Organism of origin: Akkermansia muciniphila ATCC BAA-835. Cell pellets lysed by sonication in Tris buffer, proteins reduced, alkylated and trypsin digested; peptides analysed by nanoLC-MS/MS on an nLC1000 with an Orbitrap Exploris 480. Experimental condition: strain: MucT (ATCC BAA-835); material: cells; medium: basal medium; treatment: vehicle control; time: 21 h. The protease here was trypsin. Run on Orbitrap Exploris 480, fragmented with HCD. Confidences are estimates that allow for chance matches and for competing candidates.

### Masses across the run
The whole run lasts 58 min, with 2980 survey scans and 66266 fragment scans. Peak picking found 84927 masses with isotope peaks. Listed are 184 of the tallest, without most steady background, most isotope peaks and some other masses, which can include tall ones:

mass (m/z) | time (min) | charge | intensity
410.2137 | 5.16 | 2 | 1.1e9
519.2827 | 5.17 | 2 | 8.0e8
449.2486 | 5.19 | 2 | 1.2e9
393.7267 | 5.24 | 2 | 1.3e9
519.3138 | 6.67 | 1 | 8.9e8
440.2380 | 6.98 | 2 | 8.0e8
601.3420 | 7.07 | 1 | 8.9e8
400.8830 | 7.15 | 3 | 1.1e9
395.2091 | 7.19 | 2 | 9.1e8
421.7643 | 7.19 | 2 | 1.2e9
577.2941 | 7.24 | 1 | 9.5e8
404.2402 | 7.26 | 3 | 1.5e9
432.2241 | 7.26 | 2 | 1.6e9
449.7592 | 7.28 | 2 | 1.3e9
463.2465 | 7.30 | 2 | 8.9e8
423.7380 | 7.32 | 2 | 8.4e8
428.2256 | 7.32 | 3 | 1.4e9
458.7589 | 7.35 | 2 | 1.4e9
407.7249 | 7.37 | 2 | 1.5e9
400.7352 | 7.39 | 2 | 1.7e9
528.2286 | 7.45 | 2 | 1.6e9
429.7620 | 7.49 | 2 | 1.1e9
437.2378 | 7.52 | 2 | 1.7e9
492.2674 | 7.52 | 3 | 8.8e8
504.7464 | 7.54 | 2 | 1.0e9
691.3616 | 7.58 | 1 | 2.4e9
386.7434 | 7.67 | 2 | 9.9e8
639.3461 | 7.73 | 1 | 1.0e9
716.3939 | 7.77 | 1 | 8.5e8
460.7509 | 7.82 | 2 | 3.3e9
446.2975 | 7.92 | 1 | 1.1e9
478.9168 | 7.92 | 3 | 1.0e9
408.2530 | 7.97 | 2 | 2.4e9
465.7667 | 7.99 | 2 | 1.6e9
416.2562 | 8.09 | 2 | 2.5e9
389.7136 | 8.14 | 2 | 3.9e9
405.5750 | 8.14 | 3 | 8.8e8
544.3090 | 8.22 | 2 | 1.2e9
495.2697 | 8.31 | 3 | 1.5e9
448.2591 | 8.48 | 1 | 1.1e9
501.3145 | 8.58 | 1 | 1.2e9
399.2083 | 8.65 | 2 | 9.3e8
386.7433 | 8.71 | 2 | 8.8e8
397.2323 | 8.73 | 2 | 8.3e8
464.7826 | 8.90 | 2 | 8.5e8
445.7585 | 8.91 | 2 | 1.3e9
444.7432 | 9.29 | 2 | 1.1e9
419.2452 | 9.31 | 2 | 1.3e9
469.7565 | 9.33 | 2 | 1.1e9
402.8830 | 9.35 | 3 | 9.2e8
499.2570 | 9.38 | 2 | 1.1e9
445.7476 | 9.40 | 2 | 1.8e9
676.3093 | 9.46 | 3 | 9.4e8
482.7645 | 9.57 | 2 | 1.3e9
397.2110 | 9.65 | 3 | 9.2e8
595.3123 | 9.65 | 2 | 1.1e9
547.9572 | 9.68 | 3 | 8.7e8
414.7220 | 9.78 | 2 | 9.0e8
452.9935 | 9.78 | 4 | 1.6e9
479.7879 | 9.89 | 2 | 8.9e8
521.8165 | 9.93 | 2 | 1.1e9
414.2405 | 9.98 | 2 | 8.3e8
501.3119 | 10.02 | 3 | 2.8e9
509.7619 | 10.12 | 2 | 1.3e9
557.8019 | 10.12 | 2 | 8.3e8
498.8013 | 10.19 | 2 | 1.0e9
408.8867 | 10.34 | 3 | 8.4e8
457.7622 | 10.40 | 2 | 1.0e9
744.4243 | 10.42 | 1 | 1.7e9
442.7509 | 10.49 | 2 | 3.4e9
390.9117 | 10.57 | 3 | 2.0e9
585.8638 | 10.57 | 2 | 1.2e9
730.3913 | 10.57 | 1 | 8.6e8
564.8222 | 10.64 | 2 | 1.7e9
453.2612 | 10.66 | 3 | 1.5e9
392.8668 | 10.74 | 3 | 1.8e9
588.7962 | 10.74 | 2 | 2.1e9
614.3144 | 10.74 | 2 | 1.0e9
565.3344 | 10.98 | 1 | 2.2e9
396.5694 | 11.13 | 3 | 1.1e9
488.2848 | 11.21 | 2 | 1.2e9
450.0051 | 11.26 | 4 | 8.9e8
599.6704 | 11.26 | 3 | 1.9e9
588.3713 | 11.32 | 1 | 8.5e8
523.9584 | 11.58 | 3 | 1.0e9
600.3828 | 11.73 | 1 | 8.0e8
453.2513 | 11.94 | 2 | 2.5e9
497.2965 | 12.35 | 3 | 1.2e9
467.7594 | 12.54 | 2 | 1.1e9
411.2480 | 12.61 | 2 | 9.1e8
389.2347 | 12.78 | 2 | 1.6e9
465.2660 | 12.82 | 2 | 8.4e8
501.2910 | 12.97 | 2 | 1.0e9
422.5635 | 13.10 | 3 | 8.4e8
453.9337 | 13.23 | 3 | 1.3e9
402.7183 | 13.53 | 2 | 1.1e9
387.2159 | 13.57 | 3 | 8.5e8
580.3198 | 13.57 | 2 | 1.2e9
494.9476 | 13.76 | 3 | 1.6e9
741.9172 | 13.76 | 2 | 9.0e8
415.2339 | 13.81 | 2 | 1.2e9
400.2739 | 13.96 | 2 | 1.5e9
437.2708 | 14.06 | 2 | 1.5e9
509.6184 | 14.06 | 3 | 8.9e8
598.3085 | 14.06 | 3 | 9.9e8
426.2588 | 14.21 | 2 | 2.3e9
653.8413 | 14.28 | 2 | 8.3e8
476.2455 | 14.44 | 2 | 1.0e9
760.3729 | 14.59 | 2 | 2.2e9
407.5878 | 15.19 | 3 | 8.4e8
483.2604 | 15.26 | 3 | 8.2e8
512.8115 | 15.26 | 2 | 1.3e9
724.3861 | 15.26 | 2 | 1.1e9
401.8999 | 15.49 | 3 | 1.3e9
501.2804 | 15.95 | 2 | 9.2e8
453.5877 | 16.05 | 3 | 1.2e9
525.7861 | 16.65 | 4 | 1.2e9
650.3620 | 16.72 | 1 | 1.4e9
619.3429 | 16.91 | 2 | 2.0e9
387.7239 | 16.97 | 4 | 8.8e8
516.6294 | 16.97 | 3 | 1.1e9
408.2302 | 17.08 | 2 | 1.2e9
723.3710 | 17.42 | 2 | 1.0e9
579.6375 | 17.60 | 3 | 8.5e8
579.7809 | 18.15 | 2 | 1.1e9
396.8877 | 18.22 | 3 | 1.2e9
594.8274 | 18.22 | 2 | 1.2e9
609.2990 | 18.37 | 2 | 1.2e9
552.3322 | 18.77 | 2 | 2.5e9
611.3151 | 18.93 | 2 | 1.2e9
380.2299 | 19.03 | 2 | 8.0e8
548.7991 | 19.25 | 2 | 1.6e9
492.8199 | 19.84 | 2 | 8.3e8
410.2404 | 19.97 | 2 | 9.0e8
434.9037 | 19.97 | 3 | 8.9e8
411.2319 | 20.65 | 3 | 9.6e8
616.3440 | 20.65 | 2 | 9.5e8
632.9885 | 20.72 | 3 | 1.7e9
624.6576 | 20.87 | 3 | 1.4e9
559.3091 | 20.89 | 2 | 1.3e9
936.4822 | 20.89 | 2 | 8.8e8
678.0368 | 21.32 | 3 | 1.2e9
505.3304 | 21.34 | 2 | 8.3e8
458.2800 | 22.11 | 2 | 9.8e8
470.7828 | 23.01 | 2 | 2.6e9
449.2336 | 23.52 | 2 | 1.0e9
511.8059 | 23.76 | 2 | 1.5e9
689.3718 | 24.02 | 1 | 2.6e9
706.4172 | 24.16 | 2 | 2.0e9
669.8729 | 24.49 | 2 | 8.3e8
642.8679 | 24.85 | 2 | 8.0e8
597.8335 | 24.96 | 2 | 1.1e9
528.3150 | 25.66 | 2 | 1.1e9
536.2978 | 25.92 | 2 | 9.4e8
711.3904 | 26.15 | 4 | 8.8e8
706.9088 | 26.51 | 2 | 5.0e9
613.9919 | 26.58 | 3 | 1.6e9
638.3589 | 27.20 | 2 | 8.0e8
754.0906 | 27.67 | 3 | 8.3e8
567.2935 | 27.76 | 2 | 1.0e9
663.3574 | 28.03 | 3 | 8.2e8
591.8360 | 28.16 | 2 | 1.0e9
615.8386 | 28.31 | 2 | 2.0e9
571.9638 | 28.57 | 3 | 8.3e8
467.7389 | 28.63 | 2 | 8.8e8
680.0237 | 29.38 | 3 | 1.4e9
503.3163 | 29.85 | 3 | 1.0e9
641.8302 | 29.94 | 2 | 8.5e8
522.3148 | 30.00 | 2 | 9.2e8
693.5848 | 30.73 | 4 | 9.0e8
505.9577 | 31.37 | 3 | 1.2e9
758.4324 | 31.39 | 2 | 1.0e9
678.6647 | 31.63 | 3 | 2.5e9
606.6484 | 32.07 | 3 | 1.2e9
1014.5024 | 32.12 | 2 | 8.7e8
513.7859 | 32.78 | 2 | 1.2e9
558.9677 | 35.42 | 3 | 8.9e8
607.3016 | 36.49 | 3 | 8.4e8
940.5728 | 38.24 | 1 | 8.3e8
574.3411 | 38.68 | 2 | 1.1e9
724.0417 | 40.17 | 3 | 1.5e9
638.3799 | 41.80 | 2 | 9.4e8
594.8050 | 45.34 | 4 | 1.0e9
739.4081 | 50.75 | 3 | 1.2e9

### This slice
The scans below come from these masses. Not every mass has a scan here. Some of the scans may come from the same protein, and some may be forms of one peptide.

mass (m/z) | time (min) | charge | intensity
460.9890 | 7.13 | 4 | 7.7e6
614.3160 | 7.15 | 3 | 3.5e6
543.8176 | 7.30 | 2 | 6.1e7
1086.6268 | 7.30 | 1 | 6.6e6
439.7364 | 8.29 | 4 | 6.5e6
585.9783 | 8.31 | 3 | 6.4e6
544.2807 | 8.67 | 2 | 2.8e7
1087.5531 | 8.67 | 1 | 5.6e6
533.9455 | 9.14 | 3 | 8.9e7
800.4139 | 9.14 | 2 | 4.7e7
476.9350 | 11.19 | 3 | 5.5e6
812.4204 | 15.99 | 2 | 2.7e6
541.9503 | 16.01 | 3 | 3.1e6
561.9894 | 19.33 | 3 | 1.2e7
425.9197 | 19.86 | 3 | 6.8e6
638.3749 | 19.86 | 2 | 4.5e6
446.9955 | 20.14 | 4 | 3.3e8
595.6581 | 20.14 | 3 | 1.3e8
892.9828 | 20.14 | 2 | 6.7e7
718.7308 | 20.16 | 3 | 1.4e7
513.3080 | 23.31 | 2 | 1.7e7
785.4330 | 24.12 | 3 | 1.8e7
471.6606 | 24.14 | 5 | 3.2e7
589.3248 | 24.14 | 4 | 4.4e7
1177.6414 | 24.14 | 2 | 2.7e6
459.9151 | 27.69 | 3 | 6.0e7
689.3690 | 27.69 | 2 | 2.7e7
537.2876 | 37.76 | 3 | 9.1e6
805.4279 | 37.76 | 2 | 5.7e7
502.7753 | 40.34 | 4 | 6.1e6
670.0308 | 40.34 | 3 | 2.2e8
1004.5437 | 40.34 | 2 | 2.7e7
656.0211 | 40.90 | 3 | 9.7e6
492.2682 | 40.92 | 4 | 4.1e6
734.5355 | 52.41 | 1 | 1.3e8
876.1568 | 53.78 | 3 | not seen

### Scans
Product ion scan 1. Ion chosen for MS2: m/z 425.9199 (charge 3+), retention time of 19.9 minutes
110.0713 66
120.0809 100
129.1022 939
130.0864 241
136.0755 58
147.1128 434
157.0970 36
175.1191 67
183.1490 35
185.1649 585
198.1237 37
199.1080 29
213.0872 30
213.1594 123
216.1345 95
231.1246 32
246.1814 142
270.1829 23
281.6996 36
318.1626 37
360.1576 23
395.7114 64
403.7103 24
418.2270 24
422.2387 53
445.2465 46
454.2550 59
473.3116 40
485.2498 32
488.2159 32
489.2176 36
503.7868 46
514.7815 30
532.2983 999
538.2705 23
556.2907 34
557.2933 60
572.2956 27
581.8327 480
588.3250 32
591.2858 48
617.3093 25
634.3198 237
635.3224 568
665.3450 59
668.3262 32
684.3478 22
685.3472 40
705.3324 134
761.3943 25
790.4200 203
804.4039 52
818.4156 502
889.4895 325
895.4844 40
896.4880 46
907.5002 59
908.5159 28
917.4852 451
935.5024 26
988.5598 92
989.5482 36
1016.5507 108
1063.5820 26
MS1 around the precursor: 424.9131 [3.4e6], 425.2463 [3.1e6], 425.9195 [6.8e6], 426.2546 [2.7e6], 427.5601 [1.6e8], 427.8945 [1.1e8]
Peaks accounted for: [(129.1022, "y1-H2O"), (130.0864, "y1-NH3"), (136.0755, "imm Y"), (147.1128, "y1"), (157.0970, "internal-VG"), (185.1649, "a2"), (213.1594, "b2"), (246.1814, "y2"), (270.1829, "b3"), (445.2465, "y8-H2O^2"), (454.2550, "y8^2"), (473.3116, "y5"), (503.7868, "y9^2"), (532.2983, "y10^2"), (581.8327, "y11^2"), (889.4895, "y8-H2O"), (907.5002, "y8"), (917.4852, "b9"), (988.5598, "y9-H2O"), (989.5482, "y9-NH3"), (1063.5820, "y10")]
Best match: IVGVYRDGGLVK - 99%
From: 30S ribosomal protein S1 (Amuc_0247, B2UME1)

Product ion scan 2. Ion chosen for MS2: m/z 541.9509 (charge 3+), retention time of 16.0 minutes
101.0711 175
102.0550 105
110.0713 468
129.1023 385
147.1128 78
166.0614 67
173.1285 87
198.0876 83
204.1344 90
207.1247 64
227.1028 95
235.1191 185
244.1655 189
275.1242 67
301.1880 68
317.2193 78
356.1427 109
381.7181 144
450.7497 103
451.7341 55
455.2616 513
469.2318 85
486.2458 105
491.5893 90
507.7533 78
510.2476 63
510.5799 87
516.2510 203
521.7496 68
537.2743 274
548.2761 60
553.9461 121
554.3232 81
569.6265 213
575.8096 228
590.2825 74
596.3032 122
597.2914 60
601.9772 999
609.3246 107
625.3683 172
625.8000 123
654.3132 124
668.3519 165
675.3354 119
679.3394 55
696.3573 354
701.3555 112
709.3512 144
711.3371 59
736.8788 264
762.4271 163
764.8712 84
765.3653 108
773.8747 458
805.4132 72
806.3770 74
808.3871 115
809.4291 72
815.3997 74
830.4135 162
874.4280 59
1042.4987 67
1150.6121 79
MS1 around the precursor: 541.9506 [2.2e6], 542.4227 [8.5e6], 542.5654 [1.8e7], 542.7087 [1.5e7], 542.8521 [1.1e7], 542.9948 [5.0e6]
Peaks accounted for: [(102.0550, "imm E"), (129.1023, "y1-H2O"), (147.1128, "y1"), (204.1344, "y2"), (317.2193, "y3"), (609.3246, "y5"), (654.3132, "b11^2"), (675.3354, "y12-NH3^2"), (696.3573, "y6"), (701.3555, "b6"), (815.3997, "b7")]
Best match: TRKDAENLSYELGK - 90%
From: DNA 3'-5' helicase (Amuc_1075, B2UR16)

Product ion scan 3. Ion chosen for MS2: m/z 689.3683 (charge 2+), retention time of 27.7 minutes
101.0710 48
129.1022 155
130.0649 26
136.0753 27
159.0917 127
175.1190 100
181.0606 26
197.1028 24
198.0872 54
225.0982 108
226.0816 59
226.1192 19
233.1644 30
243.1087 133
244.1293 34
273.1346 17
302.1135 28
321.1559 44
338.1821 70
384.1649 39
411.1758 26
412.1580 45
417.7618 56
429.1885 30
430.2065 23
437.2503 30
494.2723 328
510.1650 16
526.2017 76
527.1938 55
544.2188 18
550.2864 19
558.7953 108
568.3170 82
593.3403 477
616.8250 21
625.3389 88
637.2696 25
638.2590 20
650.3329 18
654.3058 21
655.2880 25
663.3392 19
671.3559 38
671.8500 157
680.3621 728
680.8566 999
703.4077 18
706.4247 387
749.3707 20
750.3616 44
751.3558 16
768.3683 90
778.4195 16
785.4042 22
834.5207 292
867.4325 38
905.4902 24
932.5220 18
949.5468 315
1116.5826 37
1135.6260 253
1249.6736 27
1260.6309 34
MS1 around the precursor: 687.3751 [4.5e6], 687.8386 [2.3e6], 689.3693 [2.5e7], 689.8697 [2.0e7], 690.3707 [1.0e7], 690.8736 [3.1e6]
Peaks accounted for: [(101.0710, "a1"), (136.0753, "imm Y"), (159.0917, "imm W"), (175.1190, "y1"), (225.0982, "b2-H2O"), (226.0816, "b2-NH3"), (243.1087, "b2"), (244.1293, "internal-DK"), (302.1135, "internal-WD"), (321.1559, "y2-NH3"), (338.1821, "y2"), (411.1758, "b3-H2O"), (412.1580, "b3-NH3"), (417.7618, "y7^2"), (429.1885, "b3"), (430.2065, "internal-WDK"), (437.2503, "y3"), (494.2723, "y4"), (526.2017, "b4-H2O"), (527.1938, "b4-NH3"), (544.2188, "b4"), (568.3170, "y9^2"), (593.3403, "y5"), (616.8250, "y10-NH3^2"), (625.3389, "y10^2"), (654.3058, "b5-H2O"), (655.2880, "b5-NH3"), (680.3621, "parent-H2O^2"), (680.8566, "parent-NH3^2"), (706.4247, "y6"), (768.3683, "b6-NH3"), (834.5207, "y7"), (867.4325, "b7-NH3"), (932.5220, "y8-NH3"), (949.5468, "y8"), (1135.6260, "y9"), (1249.6736, "y10")]
Best match: QNWDKIVGVYR - 99%
From: 30S ribosomal protein S1 (Amuc_0247, B2UME1)

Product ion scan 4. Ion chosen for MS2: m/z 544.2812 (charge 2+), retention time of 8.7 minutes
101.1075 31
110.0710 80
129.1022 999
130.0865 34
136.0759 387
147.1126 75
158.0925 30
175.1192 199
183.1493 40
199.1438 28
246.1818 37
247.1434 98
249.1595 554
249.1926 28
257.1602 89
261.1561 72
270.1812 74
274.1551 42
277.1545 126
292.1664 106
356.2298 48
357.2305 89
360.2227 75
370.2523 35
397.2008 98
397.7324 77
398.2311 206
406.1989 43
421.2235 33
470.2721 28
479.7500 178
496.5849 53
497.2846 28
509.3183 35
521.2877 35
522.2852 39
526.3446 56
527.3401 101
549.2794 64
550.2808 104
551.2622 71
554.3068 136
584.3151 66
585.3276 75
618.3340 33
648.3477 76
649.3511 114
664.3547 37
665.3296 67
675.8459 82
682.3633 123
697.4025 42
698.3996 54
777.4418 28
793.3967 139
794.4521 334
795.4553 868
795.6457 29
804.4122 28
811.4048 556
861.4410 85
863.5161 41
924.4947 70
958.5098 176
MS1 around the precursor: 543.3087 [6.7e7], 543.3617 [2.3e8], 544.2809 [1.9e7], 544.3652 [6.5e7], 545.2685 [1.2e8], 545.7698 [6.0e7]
Peaks accounted for: [(101.1075, "imm K"), (110.0710, "imm H"), (129.1022, "y1-H2O"), (130.0865, "y1-NH3"), (136.0759, "imm Y"), (147.1126, "y1"), (249.1595, "a2"), (261.1561, "y3"), (277.1545, "b2"), (360.2227, "y4"), (397.2008, "y8-H2O^2"), (406.1989, "b3"), (497.2846, "y5"), (554.3068, "y6"), (665.3296, "y7-NH3"), (682.3633, "y7"), (793.3967, "y8-H2O"), (811.4048, "y8"), (924.4947, "y9")]
Best match: YIEQGHVGGK - 99%
From: Putative K(+)-stimulated pyrophosphate-energized sodium pump (hppA, B2ULG2)
Likely interfering peptide: KYPINSHVK, 2+, precursor 543.31. Ions: y2 246.1818, b2 292.1664, y4 470.2721, y5 584.3151, y6 697.4025, y7 794.4521

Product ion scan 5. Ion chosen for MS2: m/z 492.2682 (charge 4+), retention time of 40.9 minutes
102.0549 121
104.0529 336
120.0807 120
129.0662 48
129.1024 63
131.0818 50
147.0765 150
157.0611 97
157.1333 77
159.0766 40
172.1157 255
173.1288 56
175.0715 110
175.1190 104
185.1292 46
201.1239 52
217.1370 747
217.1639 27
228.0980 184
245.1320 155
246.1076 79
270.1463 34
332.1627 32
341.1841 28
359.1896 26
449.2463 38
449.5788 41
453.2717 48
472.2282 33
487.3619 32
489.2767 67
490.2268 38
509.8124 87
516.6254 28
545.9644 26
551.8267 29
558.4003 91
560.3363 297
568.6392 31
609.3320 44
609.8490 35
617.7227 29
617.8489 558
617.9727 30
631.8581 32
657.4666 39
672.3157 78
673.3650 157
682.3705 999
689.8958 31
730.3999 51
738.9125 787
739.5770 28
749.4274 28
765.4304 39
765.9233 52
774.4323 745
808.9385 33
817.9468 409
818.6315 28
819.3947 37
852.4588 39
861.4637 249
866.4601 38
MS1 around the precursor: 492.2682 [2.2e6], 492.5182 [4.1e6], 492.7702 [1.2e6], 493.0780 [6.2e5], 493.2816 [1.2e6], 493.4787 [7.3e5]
Peaks accounted for: [(102.0549, "imm E"), (104.0529, "imm M"), (120.0807, "imm F"), (131.0818, "internal-SA-CO"), (147.0765, "internal-SS-CO"), (157.0611, "internal-SS-H2O"), (157.1333, "internal-AL-CO"), (159.0766, "internal-SA"), (173.1288, "internal-LS-CO"), (175.0715, "internal-SS"), (175.1190, "y1"), (185.1292, "internal-AL"), (201.1239, "internal-LS"), (217.1370, "a2"), (228.0980, "internal-SSA-H2O"), (245.1320, "b2"), (246.1076, "internal-SSA"), (332.1627, "b3"), (359.1896, "internal-LSSA"), (453.2717, "y7^2"), (489.2767, "y4"), (509.8124, "y8^2"), (516.6254, "y13^3"), (551.8267, "y9-NH3^2"), (560.3363, "y9^2"), (609.3320, "y10-NH3^2"), (617.8489, "y10^2"), (673.3650, "y11-H2O^2"), (682.3705, "y11^2"), (730.3999, "y12-NH3^2"), (738.9125, "y12^2"), (749.4274, "y6"), (765.4304, "y13-H2O^2"), (765.9233, "y13-NH3^2"), (774.4323, "y13^2"), (808.9385, "y14-H2O^2"), (817.9468, "y14^2"), (852.4588, "y15-H2O^2"), (861.4637, "y15^2")]
Best match: MLSSALEDTLRLFGKER - 99%
From: DNA 3'-5' helicase (Amuc_1075, B2UR16)

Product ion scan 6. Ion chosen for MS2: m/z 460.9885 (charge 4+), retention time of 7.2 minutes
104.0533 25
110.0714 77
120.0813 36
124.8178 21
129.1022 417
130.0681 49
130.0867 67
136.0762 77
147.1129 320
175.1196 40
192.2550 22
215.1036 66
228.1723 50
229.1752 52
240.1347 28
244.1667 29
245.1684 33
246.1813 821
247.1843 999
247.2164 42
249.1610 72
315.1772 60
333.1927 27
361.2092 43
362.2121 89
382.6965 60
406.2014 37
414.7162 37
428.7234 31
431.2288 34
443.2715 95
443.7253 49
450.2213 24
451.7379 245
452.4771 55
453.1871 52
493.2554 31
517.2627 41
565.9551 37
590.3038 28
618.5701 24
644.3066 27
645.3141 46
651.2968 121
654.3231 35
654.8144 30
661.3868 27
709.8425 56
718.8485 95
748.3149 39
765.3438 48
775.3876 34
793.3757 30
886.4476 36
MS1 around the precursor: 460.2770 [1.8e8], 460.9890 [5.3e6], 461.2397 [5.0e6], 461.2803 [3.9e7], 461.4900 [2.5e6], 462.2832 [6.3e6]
Peaks accounted for: [(110.0714, "imm H"), (129.1022, "y1-H2O"), (130.0867, "y1-NH3"), (136.0762, "imm Y"), (147.1129, "y1"), (406.2014, "y8-H2O^2"), (428.7234, "b7^2"), (443.7253, "y9^2"), (493.2554, "y10^2"), (517.2627, "y15^3"), (590.3038, "y12^2"), (644.3066, "y6"), (645.3141, "b5-NH3"), (654.3231, "y13^2"), (709.8425, "y14-H2O^2"), (718.8485, "y14^2"), (775.3876, "y15^2"), (886.4476, "y9")]
Best match: KYIEQGHVGGKGSESHK - 99%
From: Putative K(+)-stimulated pyrophosphate-energized sodium pump (hppA, B2ULG2)

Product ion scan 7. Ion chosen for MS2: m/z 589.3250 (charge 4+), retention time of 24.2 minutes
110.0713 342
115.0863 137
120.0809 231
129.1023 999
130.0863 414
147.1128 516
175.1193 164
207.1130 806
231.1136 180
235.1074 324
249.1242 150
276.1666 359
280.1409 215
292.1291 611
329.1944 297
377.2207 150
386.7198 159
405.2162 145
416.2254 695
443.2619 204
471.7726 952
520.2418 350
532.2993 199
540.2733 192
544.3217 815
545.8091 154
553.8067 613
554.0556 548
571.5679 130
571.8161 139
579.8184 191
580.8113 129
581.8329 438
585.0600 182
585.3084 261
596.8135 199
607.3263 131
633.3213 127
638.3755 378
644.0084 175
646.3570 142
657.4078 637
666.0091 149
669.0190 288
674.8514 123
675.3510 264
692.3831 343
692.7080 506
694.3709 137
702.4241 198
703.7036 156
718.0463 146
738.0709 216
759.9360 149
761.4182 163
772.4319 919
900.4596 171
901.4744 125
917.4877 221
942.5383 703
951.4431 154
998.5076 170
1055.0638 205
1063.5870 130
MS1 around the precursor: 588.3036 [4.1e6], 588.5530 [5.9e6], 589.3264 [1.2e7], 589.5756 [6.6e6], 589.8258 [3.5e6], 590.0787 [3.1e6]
Relative to scan 1, this peptide measures about 1078.53 Da heavier. Shared peaks include that scan's y1, y10, y10^2 and y11^2.
Peaks accounted for: [(110.0713, "imm H"), (115.0863, "a2"), (129.1023, "y1-H2O"), (130.0863, "y1-NH3"), (147.1128, "y1"), (280.1409, "b3"), (532.2993, "y10^2"), (540.2733, "b9^2"), (553.8067, "y19^4"), (554.0556, "y19^4 iso1"), (571.5679, "y20^4"), (571.8161, "y20^4 iso1"), (581.8329, "y11^2"), (585.0600, "parent-NH3^4"), (585.3084, "parent-NH3^4 iso1"), (596.8135, "b10^2"), (638.3755, "y12^2"), (666.0091, "b18^3"), (692.3831, "y18^3"), (702.4241, "y13^2"), (703.7036, "b19^3"), (738.0709, "y19^3"), (759.9360, "y14^2"), (901.4744, "y16-NH3^2"), (951.4431, "b8"), (998.5076, "b18^2"), (1055.0638, "b19^2"), (1063.5870, "y10")]
Best match: AAHKQNWDKIVGVYRDGGLVK - 99%
From: 30S ribosomal protein S1 (Amuc_0247, B2UME1)
Likely interfering peptide: SFGLDIKSPGR, 2+, precursor 588.82. Ions: y1 175.1193, b2 235.1074, b3 292.1291, y3 329.1944, b4 405.2162, y4 416.2254, b5 520.2418, y5 544.3217, b6 633.3213, y6 657.4078, b7 761.4182, y7 772.4319, y9 942.5383

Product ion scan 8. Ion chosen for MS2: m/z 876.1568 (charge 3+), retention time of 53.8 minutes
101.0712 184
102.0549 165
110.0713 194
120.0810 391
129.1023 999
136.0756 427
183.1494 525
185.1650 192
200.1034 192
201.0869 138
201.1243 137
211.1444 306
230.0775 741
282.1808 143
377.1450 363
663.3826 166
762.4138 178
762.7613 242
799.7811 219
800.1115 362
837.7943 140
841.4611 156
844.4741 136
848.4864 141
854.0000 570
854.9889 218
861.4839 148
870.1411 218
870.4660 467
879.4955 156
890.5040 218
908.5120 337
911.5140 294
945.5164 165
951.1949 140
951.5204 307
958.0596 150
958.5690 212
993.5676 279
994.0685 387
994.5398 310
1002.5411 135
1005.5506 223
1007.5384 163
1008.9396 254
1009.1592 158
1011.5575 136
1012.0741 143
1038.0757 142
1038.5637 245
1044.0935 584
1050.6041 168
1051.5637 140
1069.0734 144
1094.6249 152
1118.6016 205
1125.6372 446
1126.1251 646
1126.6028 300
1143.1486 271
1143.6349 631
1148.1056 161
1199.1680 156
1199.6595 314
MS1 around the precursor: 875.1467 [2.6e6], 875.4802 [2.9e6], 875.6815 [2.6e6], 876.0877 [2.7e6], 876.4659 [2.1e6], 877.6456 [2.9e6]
Peaks accounted for: nothing assigned
Best match: unassigned

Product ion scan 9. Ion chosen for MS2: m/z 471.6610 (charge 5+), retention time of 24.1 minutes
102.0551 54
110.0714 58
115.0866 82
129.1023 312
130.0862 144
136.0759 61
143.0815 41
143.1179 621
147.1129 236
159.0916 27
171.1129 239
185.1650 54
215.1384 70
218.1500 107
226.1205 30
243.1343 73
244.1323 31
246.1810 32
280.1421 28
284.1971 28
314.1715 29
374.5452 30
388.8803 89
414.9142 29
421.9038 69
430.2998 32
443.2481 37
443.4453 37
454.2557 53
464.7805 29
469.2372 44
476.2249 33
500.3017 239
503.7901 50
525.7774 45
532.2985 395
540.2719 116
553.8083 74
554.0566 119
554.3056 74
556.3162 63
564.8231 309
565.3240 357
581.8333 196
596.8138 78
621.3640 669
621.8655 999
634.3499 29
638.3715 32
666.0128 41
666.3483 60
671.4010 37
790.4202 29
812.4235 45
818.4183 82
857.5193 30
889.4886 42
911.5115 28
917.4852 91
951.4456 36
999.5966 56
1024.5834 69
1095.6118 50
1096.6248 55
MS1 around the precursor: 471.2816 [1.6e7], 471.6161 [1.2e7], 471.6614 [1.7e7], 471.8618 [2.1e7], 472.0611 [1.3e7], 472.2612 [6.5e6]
Same neutral mass as scan 7, at another charge and at about the same time. The peaks in common include that scan's b8, b9^2, b10^2, b18^3, y1, y10^2, y11^2 and y12^2.
Peaks accounted for: [(110.0714, "imm H"), (115.0866, "a2"), (129.1023, "y1-H2O"), (130.0862, "y1-NH3"), (136.0759, "imm Y"), (143.0815, "b2"), (147.1129, "y1"), (159.0916, "imm W"), (246.1810, "y2"), (280.1421, "b3"), (443.2481, "y19^5"), (443.4453, "y19^5 iso1"), (454.2557, "y8^2"), (476.2249, "b8^2"), (503.7901, "y9^2"), (532.2985, "y10^2"), (540.2719, "b9^2"), (581.8333, "y11^2"), (596.8138, "b10^2"), (638.3715, "y12^2"), (666.0128, "b18^3"), (666.3483, "b12-NH3^2"), (889.4886, "y8-H2O"), (951.4456, "b8")]
Best match: AAHKQNWDKIVGVYRDGGLVK - 99%
From: 30S ribosomal protein S1 (Amuc_0247, B2UME1)
Likely interfering peptide: AVLEAAGVRDIVAK, 3+, precursor 471.28. Ions: b2 171.1129, y2 218.1500, b3 284.1971, y4 430.2998, y8 857.5193, y10 999.5966, b11 1095.6118

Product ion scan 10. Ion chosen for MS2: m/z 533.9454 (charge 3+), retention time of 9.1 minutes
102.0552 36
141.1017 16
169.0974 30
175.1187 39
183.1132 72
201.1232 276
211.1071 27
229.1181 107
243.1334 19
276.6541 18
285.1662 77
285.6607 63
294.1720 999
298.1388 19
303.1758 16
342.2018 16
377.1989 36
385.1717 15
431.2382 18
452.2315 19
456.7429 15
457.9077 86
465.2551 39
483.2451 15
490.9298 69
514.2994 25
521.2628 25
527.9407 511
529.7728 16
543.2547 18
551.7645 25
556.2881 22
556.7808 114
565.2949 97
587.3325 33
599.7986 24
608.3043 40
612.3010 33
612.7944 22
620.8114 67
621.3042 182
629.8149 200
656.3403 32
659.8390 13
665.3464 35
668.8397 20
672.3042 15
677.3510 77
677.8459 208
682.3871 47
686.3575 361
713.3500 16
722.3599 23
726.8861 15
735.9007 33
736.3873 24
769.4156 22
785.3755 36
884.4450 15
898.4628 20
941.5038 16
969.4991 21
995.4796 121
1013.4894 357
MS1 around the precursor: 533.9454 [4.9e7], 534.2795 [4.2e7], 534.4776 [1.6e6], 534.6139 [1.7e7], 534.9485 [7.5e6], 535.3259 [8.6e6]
Peaks accounted for: [(102.0552, "a1"), (175.1187, "y1"), (201.1232, "a2"), (211.1071, "b2-H2O"), (229.1181, "b2"), (243.1334, "internal-IE"), (285.1662, "y2-H2O"), (285.6607, "y4-NH3^2"), (294.1720, "y4^2"), (303.1758, "y2"), (342.2018, "b3"), (456.7429, "y7-NH3^2"), (457.9077, "y11^3"), (465.2551, "y7^2"), (490.9298, "y12^3"), (521.2628, "y8-NH3^2"), (527.9407, "parent-H2O^3"), (529.7728, "y8^2"), (556.2881, "y9-H2O^2"), (556.7808, "y9-NH3^2"), (565.2949, "y9^2"), (587.3325, "y4"), (620.8114, "y10-H2O^2"), (621.3042, "y10-NH3^2"), (629.8149, "y10^2"), (677.3510, "y11-H2O^2"), (677.8459, "y11-NH3^2"), (686.3575, "y11^2"), (713.3500, "b12^2"), (726.8861, "y12-H2O^2"), (898.4628, "b8"), (995.4796, "b9-H2O"), (1013.4894, "b9")]
Best match: EVIEAERADQRQR - 99%
From: 30S ribosomal protein S1 (Amuc_0247, B2UME1)

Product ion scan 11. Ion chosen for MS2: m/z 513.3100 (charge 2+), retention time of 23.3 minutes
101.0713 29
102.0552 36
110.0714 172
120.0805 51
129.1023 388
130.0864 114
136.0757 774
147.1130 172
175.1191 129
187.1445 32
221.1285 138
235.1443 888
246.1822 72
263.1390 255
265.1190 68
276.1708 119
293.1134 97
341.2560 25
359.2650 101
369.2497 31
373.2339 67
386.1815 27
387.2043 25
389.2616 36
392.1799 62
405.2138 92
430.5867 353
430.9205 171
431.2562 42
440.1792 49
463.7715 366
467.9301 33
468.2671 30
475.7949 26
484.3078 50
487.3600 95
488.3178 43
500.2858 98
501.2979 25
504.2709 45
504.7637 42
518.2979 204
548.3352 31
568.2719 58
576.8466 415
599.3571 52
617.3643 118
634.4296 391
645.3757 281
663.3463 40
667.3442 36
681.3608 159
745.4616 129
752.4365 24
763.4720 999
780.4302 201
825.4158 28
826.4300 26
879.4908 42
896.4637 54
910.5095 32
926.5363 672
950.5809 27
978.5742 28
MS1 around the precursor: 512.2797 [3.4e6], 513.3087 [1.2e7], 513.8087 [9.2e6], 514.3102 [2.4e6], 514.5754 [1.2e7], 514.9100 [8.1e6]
Peaks accounted for: [(102.0552, "imm E"), (120.0805, "imm F"), (129.1023, "y1-H2O"), (130.0864, "y1-NH3"), (136.0757, "imm Y"), (147.1130, "y1"), (235.1443, "a2"), (246.1822, "y2"), (263.1390, "b2"), (265.1190, "internal-YE-CO"), (276.1708, "internal-FK"), (293.1134, "internal-YE"), (341.2560, "y3-H2O"), (359.2650, "y3"), (373.2339, "y6-H2O^2"), (387.2043, "internal-EFK-H2O"), (392.1799, "b3"), (405.2138, "internal-EFK"), (440.1792, "internal-YEF"), (463.7715, "y7^2"), (487.3600, "y4"), (518.2979, "internal-EFKI"), (634.4296, "y5"), (667.3442, "b5"), (745.4616, "y6-H2O"), (752.4365, "a6"), (763.4720, "y6"), (780.4302, "b6"), (879.4908, "b7"), (926.5363, "y7")]
Best match: VYEFKIVK - 90%
From: 30S ribosomal protein S1 (Amuc_0247, B2UME1)

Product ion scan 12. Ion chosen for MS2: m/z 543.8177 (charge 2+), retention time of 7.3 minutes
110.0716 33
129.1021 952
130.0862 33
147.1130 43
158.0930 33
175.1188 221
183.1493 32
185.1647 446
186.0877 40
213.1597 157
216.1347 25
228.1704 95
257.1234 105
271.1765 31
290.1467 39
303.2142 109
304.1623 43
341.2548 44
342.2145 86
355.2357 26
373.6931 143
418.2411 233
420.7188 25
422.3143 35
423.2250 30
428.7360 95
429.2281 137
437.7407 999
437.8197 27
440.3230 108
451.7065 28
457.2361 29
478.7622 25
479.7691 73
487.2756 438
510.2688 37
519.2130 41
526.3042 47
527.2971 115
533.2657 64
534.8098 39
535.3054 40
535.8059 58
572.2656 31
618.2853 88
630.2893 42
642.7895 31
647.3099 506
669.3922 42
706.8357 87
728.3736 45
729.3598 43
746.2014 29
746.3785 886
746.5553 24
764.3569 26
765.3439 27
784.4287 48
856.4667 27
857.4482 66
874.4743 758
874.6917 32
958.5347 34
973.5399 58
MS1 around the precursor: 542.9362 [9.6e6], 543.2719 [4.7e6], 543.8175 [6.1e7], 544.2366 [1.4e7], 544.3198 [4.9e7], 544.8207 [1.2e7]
Peaks accounted for: [(129.1021, "y1-H2O"), (130.0862, "y1-NH3"), (147.1130, "y1"), (185.1647, "a2"), (213.1597, "b2"), (228.1704, "internal-VK"), (303.2142, "y2"), (341.2548, "b3"), (342.2145, "internal-KVN"), (373.6931, "y6^2"), (418.2411, "y3"), (422.3143, "b4-H2O"), (428.7360, "y7-H2O^2"), (429.2281, "y7-NH3^2"), (437.7407, "y7^2"), (440.3230, "b4"), (478.7622, "y8-NH3^2"), (487.2756, "y8^2"), (533.2657, "y4"), (534.8098, "parent-H2O^2"), (535.3054, "parent-NH3^2"), (630.2893, "y5-NH3"), (647.3099, "y5"), (669.3922, "b6"), (728.3736, "y6-H2O"), (729.3598, "y6-NH3"), (746.3785, "y6"), (856.4667, "y7-H2O"), (857.4482, "y7-NH3"), (874.4743, "y7"), (973.5399, "y8")]
Best match: IVKVNDDRK - 99%
From: 30S ribosomal protein S1 (Amuc_0247, B2UME1)

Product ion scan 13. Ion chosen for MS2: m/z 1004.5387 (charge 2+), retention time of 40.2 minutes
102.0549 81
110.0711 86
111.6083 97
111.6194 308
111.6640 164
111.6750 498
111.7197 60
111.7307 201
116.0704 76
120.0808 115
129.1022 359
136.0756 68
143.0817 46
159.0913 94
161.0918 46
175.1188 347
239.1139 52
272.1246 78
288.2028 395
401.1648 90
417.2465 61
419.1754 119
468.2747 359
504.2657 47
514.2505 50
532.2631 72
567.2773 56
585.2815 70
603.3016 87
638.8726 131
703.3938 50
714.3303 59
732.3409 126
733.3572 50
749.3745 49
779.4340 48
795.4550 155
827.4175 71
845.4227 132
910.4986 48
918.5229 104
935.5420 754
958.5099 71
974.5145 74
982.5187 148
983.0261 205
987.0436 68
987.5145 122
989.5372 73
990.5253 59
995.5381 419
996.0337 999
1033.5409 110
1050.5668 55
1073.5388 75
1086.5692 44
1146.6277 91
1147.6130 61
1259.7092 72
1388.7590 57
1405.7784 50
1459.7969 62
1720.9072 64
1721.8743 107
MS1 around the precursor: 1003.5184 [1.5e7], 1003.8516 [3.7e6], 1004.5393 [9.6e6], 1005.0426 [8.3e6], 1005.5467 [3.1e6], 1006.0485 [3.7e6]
Peaks accounted for: [(102.0549, "imm E"), (120.0808, "imm F"), (161.0918, "a2"), (175.1188, "y1"), (272.1246, "b3-H2O"), (288.2028, "y2"), (401.1648, "b4-H2O"), (417.2465, "y3"), (419.1754, "b4"), (504.2657, "a5"), (514.2505, "b5-H2O"), (532.2631, "b5"), (603.3016, "b6"), (638.8726, "y10^2"), (703.3938, "y11^2"), (714.3303, "b7-H2O"), (732.3409, "b7"), (795.4550, "y13^2"), (827.4175, "b8-H2O"), (845.4227, "b8"), (910.4986, "y15^2"), (918.5229, "y7-NH3"), (935.5420, "y7"), (958.5099, "b9"), (995.5381, "parent-H2O^2"), (996.0337, "parent-NH3^2"), (1033.5409, "y8-NH3"), (1050.5668, "y8"), (1073.5388, "b10"), (1146.6277, "y9-NH3"), (1259.7092, "y10-NH3"), (1388.7590, "y11-NH3"), (1405.7784, "y11"), (1459.7969, "y12-NH3")]
Best match: STTELAELIDSKFRELR - 99%
From: 30S ribosomal protein S1 (Amuc_0247, B2UME1)

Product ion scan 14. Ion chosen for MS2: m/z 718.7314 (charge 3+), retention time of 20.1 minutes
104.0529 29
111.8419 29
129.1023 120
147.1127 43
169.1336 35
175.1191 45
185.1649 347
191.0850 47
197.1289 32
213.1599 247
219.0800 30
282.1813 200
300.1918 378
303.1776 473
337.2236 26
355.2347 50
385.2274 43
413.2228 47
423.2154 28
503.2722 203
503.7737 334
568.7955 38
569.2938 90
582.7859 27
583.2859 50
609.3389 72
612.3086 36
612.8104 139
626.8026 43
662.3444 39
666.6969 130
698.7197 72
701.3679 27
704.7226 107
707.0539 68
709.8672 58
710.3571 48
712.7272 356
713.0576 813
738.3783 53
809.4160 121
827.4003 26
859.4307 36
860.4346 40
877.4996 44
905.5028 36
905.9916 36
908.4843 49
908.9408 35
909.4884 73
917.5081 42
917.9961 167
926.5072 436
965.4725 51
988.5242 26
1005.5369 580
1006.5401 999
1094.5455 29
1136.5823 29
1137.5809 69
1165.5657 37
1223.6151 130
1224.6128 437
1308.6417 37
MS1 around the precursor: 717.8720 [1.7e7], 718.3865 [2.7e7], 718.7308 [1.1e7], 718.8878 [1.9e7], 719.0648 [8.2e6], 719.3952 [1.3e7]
Peaks accounted for: [(175.1191, "y1"), (303.1776, "y2"), (423.2154, "y7^2"), (712.7272, "parent-H2O^3"), (713.0576, "parent-NH3^3"), (827.4003, "y7-H2O"), (905.5028, "y15-H2O^2"), (905.9916, "y15-NH3^2"), (917.5081, "b16-H2O^2"), (917.9961, "b16-NH3^2"), (926.5072, "b16^2")]
Best match: NIVLSRREVIEAERADQR - 60%; anything else - 40%
From: 30S ribosomal protein S1 (Amuc_0247, B2UME1), if the peptide is right
Likely interfering peptide: LVSMPVAEGGYGKK, 2+, precursor 718.39. Ions: y1 147.1127, b2 213.1599, b3 300.1918, y6 609.3389, y7 738.3783, y8 809.4160, y9 908.4843, y10 1005.5369, y11 1136.5823, y12 1223.6151

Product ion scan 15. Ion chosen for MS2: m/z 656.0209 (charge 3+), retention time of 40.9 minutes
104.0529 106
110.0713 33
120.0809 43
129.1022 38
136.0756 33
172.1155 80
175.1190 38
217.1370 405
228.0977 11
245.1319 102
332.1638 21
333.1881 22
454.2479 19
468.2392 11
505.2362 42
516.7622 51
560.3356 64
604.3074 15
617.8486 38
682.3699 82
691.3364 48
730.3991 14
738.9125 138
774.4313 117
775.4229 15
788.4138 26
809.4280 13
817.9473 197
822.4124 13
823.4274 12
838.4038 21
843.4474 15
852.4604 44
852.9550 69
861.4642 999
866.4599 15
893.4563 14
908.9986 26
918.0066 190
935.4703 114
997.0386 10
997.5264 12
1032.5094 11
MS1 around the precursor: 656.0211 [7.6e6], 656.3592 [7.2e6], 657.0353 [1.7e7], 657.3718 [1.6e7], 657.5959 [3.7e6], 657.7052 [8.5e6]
Same neutral mass as scan 5, at another charge and at about the same time. The peaks in common include that scan's y1, y9^2, y10^2, y11^2, y12^2, y13^2, y14^2 and y15^2.
Peaks accounted for: [(104.0529, "imm M"), (120.0809, "imm F"), (175.1190, "y1"), (217.1370, "a2"), (245.1319, "b2"), (332.1638, "b3"), (560.3356, "y9^2"), (617.8486, "y10^2"), (682.3699, "y11^2"), (730.3991, "y12-NH3^2"), (738.9125, "y12^2"), (774.4313, "y13^2"), (809.4280, "y14-NH3^2"), (817.9473, "y14^2"), (823.4274, "b15-NH3^2"), (852.4604, "y15-H2O^2"), (852.9550, "y15-NH3^2"), (861.4642, "y15^2"), (908.9986, "y16-H2O^2"), (918.0066, "y16^2")]
Best match: MLSSALEDTLRLFGKER - 99%
From: DNA 3'-5' helicase (Amuc_1075, B2UR16)
Likely interfering peptide: FILHYNFPPFSVGDTGR, 3+, precursor 656.33. Ions: y3 333.1881, y5 505.2362, y6 604.3074, y7 691.3364, b6 788.4138, y8 838.4038, y10 1032.5094

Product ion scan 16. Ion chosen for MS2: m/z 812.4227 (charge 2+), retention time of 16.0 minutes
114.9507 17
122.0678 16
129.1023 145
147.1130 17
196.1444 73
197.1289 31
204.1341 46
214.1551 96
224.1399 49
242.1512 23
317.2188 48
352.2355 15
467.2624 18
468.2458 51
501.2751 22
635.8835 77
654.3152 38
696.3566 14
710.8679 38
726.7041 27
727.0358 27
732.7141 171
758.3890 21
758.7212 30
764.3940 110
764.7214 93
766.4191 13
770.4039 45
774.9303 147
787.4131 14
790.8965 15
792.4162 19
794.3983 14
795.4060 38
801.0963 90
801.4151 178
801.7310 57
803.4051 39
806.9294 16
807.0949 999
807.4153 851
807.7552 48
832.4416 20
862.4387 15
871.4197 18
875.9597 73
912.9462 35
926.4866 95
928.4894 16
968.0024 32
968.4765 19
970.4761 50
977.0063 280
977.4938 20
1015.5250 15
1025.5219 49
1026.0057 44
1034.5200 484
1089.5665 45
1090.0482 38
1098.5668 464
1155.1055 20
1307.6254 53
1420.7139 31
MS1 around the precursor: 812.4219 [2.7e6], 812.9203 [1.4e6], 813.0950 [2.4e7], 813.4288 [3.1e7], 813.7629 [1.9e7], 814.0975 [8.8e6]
Same neutral mass as scan 2, at another charge and at about the same time. Recurring here: that scan's b11^2, y1, y2, y3 and y6.
Peaks accounted for: [(129.1023, "y1-H2O"), (147.1130, "y1"), (204.1341, "y2"), (317.2188, "y3"), (501.2751, "b4"), (654.3152, "b11^2"), (696.3566, "y6"), (710.8679, "b12^2"), (792.4162, "y7-NH3"), (803.4051, "parent-H2O^2"), (928.4894, "b8"), (1015.5250, "b9"), (1034.5200, "y9-H2O"), (1307.6254, "b11"), (1420.7139, "b12")]
Best match: TRKDAENLSYELGK - 90%
From: DNA 3'-5' helicase (Amuc_1075, B2UR16)

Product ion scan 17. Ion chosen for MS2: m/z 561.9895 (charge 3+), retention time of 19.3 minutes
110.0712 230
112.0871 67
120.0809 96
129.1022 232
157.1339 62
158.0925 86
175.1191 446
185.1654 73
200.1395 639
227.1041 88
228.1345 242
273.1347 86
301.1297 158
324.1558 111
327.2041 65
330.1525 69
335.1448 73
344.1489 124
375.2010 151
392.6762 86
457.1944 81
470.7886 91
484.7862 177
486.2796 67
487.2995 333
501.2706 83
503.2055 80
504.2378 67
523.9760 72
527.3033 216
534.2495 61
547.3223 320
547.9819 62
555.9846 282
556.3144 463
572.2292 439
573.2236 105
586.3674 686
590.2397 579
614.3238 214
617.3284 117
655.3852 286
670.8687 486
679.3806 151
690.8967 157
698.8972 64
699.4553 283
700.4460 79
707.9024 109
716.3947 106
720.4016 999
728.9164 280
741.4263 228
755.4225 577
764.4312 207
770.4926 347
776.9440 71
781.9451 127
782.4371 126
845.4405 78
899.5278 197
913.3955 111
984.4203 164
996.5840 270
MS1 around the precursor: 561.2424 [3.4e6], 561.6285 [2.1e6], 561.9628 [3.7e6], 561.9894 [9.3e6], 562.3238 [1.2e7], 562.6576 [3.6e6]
Peaks accounted for: [(112.0871, "imm R-NH3"), (158.0925, "y1-NH3"), (175.1191, "y1"), (200.1395, "a2"), (228.1345, "b2"), (327.2041, "b3"), (375.2010, "y3"), (484.7862, "b8^2"), (486.2796, "y12^3"), (501.2706, "y8^2"), (504.2378, "y4"), (523.9760, "y13^3"), (555.9846, "parent-H2O^3"), (556.3144, "parent-NH3^3"), (614.3238, "y10-NH3^2"), (617.3284, "y5"), (655.3852, "b11^2"), (670.8687, "y11-NH3^2"), (679.3806, "y11^2"), (690.8967, "b12^2"), (716.3947, "y6"), (720.4016, "y12-NH3^2"), (728.9164, "y12^2"), (755.4225, "b13^2"), (776.9440, "y13-NH3^2"), (845.4405, "y7")]
Best match: NIVLSRREVIEAER - 99%
From: 30S ribosomal protein S1 (Amuc_0247, B2UME1)
Likely interfering peptide: HYAMSPPEAIVSRPK, 3+, precursor 561.63. Ions: b2 301.1297, y4 487.2995, b4 503.2055, y5 586.3674, b5 590.2397, y6 699.4553, y7 770.4926, y8 899.5278, b9 984.4203, y9 996.5840

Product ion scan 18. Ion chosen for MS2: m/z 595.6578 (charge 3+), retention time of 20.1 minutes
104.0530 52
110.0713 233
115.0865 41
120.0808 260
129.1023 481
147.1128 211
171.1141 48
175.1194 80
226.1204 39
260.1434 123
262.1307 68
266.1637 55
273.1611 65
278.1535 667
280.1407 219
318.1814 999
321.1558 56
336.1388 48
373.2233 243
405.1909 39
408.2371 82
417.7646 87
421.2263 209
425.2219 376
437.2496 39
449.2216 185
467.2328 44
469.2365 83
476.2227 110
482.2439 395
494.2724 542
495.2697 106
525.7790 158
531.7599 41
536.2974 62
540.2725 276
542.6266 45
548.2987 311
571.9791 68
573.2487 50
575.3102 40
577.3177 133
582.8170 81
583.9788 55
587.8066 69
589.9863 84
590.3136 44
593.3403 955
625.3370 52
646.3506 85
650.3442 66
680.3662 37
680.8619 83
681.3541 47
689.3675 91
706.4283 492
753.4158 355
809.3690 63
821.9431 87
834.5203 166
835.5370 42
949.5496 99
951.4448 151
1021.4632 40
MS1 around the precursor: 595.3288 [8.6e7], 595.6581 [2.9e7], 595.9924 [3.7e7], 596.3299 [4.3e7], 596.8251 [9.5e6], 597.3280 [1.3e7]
Compared with scan 3, this peptide measures about 407.23 Da heavier. Recurring here: scan 3's y3, y4, y5, y6, y7, y7^2, y8 and y10^2. Shifted by that mass: that scan's b2 to 650.3442 (b6 here), b4 to 951.4448 (b8 here).
Peaks accounted for: [(110.0713, "imm H"), (115.0865, "a2"), (175.1194, "y1"), (262.1307, "b3-H2O"), (266.1637, "internal-HK"), (280.1407, "b3"), (321.1558, "y2-NH3"), (408.2371, "b4"), (417.7646, "y7^2"), (437.2496, "y3"), (476.2227, "b8^2"), (494.2724, "y4"), (531.7599, "b9-NH3^2"), (536.2974, "b5"), (540.2725, "b9^2"), (548.2987, "y13^3"), (571.9791, "y14^3"), (587.8066, "b10-H2O^2"), (589.9863, "parent-NH3^3"), (593.3403, "y5"), (625.3370, "y10^2"), (646.3506, "b11^2"), (650.3442, "b6"), (680.3662, "y11-H2O^2"), (680.8619, "y11-NH3^2"), (689.3675, "y11^2"), (706.4283, "y6"), (753.4158, "y12^2"), (821.9431, "y13^2"), (834.5203, "y7"), (949.5496, "y8"), (951.4448, "b8")]
Best match: AAHKQNWDKIVGVYR - 99%
From: 30S ribosomal protein S1 (Amuc_0247, B2UME1)

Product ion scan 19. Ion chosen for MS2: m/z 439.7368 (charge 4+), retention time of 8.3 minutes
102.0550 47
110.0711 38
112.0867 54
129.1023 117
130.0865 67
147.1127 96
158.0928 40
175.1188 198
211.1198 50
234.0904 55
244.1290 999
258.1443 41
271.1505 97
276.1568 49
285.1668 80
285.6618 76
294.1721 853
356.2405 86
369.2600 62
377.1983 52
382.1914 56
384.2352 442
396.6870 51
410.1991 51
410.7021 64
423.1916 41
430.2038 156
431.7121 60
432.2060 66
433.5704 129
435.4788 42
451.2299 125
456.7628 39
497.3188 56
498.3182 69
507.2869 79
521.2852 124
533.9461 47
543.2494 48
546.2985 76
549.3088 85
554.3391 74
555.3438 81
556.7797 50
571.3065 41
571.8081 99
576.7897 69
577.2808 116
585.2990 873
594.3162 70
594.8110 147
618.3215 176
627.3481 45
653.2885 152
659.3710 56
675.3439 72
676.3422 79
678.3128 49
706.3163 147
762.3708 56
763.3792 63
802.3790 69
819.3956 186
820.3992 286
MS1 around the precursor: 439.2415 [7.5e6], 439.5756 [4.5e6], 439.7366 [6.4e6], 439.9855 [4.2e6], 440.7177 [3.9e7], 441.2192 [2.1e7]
Peaks accounted for: [(102.0550, "imm E"), (112.0867, "imm R-NH3"), (158.0928, "y1-NH3"), (175.1188, "y1"), (285.1668, "y2-H2O"), (285.6618, "y4-NH3^2"), (294.1721, "y4^2"), (377.1983, "y9^3"), (435.4788, "parent-NH3^4"), (533.9461, "y13^3"), (556.7797, "y9-NH3^2"), (576.7897, "b10-NH3^2"), (585.2990, "b10^2"), (627.3481, "b5")]
Best match: REVIEAERADQRQR - 90%
From: 30S ribosomal protein S1 (Amuc_0247, B2UME1)
Likely interfering peptide: ARSDFER, 2+, precursor 440.72. Ions: b4 430.2038, y3 451.2299, y5 653.2885, b6 706.3163

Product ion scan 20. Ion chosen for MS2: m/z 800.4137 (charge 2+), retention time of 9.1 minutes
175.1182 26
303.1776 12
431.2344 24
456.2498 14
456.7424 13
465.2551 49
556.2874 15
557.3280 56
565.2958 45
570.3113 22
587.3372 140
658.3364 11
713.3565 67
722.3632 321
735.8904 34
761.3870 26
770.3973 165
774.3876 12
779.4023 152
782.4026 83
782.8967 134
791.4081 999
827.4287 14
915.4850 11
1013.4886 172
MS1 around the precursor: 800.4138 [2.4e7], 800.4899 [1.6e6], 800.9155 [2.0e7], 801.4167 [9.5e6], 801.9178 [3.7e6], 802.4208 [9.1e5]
Same neutral mass as scan 10, in a different charge state and at about the same time. Shared peaks include that scan's b9, b12^2, y1, y2, y4, y7^2 and y9^2.
Peaks accounted for: [(175.1182, "y1"), (303.1776, "y2"), (456.2498, "y7-H2O^2"), (456.7424, "y7-NH3^2"), (465.2551, "y7^2"), (556.2874, "y9-H2O^2"), (565.2958, "y9^2"), (570.3113, "y4-NH3"), (587.3372, "y4"), (713.3565, "b12^2"), (735.8904, "y12^2"), (791.4081, "parent-H2O^2"), (827.4287, "b7"), (1013.4886, "b9")]
Best match: EVIEAERADQRQR - 99%
From: 30S ribosomal protein S1 (Amuc_0247, B2UME1)

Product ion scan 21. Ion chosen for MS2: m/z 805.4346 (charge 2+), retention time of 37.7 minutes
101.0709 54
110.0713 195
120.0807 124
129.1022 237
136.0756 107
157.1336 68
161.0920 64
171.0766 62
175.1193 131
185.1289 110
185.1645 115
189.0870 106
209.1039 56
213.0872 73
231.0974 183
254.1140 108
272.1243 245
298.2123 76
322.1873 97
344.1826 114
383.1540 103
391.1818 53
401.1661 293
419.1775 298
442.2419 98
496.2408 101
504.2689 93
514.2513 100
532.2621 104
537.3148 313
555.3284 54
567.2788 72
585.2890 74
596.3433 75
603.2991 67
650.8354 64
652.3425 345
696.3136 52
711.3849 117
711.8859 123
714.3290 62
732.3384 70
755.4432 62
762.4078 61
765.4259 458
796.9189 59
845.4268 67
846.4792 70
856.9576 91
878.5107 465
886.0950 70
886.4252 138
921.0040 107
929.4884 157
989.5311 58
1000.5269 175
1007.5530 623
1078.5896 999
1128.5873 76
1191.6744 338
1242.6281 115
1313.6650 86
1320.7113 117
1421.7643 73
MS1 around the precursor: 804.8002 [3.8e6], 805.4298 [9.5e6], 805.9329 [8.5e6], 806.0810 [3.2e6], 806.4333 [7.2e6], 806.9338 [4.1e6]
Against scan 13, the neutral mass is about 398.21 Da lighter. The peaks in common include that scan's b4, b5, b6, b7, b8 and y1. Moved by the same mass, divided by the ion's charge: scan 13's y11 to 1007.5530 (y8 here), y13^2 to 596.3433 (y10^2 here), y15^2 to 711.3849 (y12^2 here).
Peaks accounted for: [(120.0807, "imm F"), (157.1336, "internal-LA-CO"), (161.0920, "a2"), (171.0766, "b2-H2O"), (175.1193, "y1"), (185.1289, "internal-LA"), (189.0870, "b2"), (213.0872, "internal-TE-H2O"), (231.0974, "internal-TE"), (272.1243, "b3-H2O"), (322.1873, "y2"), (344.1826, "internal-TEL"), (391.1818, "a4"), (401.1661, "b4-H2O"), (419.1775, "b4"), (504.2689, "a5"), (514.2513, "b5-H2O"), (532.2621, "b5"), (537.3148, "y4"), (585.2890, "b6-H2O"), (596.3433, "y10^2"), (603.2991, "b6"), (652.3425, "y5"), (711.3849, "y12^2"), (711.8859, "y12^2 iso1"), (714.3290, "b7-H2O"), (732.3384, "b7"), (765.4259, "y6"), (796.9189, "parent-NH3^2"), (845.4268, "b8"), (878.5107, "y7"), (1007.5530, "y8"), (1078.5896, "y9"), (1191.6744, "y10"), (1320.7113, "y11"), (1421.7643, "y12")]
Best match: STTELAELIDSKFR - 90%
From: 30S ribosomal protein S1 (Amuc_0247, B2UME1)

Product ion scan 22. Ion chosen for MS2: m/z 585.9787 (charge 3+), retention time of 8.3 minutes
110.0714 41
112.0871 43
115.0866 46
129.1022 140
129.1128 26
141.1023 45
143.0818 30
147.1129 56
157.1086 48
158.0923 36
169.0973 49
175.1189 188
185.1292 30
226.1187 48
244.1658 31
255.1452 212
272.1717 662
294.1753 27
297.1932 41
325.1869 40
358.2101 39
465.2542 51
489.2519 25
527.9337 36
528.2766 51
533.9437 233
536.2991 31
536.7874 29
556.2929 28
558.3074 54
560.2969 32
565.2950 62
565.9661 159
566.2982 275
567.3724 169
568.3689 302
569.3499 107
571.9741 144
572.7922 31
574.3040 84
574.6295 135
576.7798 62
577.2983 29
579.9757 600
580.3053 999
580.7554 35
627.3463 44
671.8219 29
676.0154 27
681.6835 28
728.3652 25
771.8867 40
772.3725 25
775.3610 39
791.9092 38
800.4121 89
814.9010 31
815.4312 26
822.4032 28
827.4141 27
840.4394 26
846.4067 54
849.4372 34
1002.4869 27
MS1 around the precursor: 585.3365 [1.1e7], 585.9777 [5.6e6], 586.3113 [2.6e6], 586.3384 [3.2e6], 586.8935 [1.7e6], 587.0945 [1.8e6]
The same neutral mass as scan 19, at another charge and at about the same time. The peaks in common include that scan's b5, y1, y4^2 and y13^3.
Peaks accounted for: [(112.0871, "imm R-NH3"), (129.1128, "a1"), (157.1086, "y1-H2O"), (158.0923, "y1-NH3"), (175.1189, "y1"), (294.1753, "y4^2"), (465.2542, "y7^2"), (533.9437, "y13^3"), (556.2929, "y9-H2O^2"), (565.2950, "y9^2"), (576.7798, "b10-NH3^2"), (579.9757, "parent-H2O^3"), (580.3053, "parent-NH3^3"), (627.3463, "b5"), (800.4121, "y13^2")]
Best match: REVIEAERADQRQR - 90%
From: 30S ribosomal protein S1 (Amuc_0247, B2UME1)

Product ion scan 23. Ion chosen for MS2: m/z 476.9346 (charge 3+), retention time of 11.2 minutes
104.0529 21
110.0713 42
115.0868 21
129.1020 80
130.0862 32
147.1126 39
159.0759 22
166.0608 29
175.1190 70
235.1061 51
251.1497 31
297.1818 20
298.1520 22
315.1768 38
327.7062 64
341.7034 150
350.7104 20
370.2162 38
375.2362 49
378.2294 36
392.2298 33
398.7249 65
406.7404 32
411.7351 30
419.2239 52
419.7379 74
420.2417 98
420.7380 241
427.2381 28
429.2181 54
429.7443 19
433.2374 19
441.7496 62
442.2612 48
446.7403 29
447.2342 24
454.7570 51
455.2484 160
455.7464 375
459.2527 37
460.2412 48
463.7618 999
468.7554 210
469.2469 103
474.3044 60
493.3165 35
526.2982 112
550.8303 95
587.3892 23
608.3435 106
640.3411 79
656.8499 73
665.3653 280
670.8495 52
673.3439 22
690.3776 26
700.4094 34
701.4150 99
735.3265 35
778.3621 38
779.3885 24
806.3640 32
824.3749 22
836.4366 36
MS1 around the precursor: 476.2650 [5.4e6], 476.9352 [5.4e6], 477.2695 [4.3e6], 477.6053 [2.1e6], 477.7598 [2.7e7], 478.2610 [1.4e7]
Peaks accounted for: [(175.1190, "y1"), (375.2362, "y3"), (469.2469, "b8-H2O^2"), (474.3044, "y4"), (493.3165, "y8^2"), (550.8303, "y9^2"), (587.3892, "y5"), (608.3435, "y10^2"), (656.8499, "y11-NH3^2"), (665.3653, "y11^2")]
Best match: VNDDRKNIVLSR - 99%
From: 30S ribosomal protein S1 (Amuc_0247, B2UME1)

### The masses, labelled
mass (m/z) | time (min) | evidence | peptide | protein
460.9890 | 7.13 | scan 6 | KYIEQGHVGGKGSESHK | hppA
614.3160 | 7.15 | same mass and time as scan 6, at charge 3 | KYIEQGHVGGKGSESHK | hppA
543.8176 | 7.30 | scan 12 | IVKVNDDRK | 30S ribosomal protein S1 (B2UME1)
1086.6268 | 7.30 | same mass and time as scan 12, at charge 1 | IVKVNDDRK | 30S ribosomal protein S1 (B2UME1)
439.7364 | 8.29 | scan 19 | REVIEAERADQRQR | 30S ribosomal protein S1 (B2UME1)
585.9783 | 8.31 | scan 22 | REVIEAERADQRQR | 30S ribosomal protein S1 (B2UME1)
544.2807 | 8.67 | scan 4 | YIEQGHVGGK | hppA
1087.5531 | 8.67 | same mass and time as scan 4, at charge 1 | YIEQGHVGGK | hppA
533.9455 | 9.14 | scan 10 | EVIEAERADQRQR | 30S ribosomal protein S1 (B2UME1)
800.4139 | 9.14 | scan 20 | EVIEAERADQRQR | 30S ribosomal protein S1 (B2UME1)
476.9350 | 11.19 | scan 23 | VNDDRKNIVLSR | 30S ribosomal protein S1 (B2UME1)
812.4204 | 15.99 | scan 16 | TRKDAENLSYELGK | DNA 3'-5' helicase (B2UR16)
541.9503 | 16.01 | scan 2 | TRKDAENLSYELGK | DNA 3'-5' helicase (B2UR16)
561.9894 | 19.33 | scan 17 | NIVLSRREVIEAER | 30S ribosomal protein S1 (B2UME1)
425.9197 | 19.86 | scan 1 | IVGVYRDGGLVK | 30S ribosomal protein S1 (B2UME1)
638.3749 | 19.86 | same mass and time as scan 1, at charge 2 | IVGVYRDGGLVK | 30S ribosomal protein S1 (B2UME1)
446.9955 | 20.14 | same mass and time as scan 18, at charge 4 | AAHKQNWDKIVGVYR | 30S ribosomal protein S1 (B2UME1)
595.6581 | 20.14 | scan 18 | AAHKQNWDKIVGVYR | 30S ribosomal protein S1 (B2UME1)
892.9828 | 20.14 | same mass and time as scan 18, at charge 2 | AAHKQNWDKIVGVYR | 30S ribosomal protein S1 (B2UME1)
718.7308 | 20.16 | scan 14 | NIVLSRREVIEAERADQR (uncertain) | 30S ribosomal protein S1 (B2UME1), if the peptide is right
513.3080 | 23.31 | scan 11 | VYEFKIVK | 30S ribosomal protein S1 (B2UME1)
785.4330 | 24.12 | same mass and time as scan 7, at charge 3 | AAHKQNWDKIVGVYRDGGLVK | 30S ribosomal protein S1 (B2UME1)
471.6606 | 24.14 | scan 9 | AAHKQNWDKIVGVYRDGGLVK | 30S ribosomal protein S1 (B2UME1)
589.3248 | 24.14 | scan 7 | AAHKQNWDKIVGVYRDGGLVK | 30S ribosomal protein S1 (B2UME1)
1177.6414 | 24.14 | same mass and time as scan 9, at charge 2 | AAHKQNWDKIVGVYRDGGLVK | 30S ribosomal protein S1 (B2UME1)
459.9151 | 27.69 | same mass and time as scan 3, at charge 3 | QNWDKIVGVYR | 30S ribosomal protein S1 (B2UME1)
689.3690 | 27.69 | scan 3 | QNWDKIVGVYR | 30S ribosomal protein S1 (B2UME1)
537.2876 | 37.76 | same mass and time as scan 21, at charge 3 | STTELAELIDSKFR | 30S ribosomal protein S1 (B2UME1)
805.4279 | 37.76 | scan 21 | STTELAELIDSKFR | 30S ribosomal protein S1 (B2UME1)
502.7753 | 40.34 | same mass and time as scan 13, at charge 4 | STTELAELIDSKFRELR | 30S ribosomal protein S1 (B2UME1)
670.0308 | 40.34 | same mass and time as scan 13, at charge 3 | STTELAELIDSKFRELR | 30S ribosomal protein S1 (B2UME1)
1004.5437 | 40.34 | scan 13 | STTELAELIDSKFRELR | 30S ribosomal protein S1 (B2UME1)
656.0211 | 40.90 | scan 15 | MLSSALEDTLRLFGKER | DNA 3'-5' helicase (B2UR16)
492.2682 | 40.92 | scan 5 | MLSSALEDTLRLFGKER | DNA 3'-5' helicase (B2UR16)
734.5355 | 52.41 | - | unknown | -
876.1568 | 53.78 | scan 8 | unknown | -

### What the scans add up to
- Scans 1, 3, 7, 9, 10, 11, 12, 13, 17, 18, 19, 20, 21, 22 and 23: 12 peptides of 30S ribosomal protein S1 (Amuc_0247, B2UME1). These scans cover residues 2-18, 84-104 and 145-178 of its 562 residues. Scan 14 may belong here too.
- Scans 2, 5, 15 and 16: 2 peptides of DNA 3'-5' helicase (Amuc_1075, B2UR16). These scans cover residues 1-17 and 239-252 of its 632 residues.
- Scans 4 and 6: 2 peptides of Putative K(+)-stimulated pyrophosphate-energized sodium pump (hppA, B2ULG2). These scans cover residues 682-698 of its 742 residues.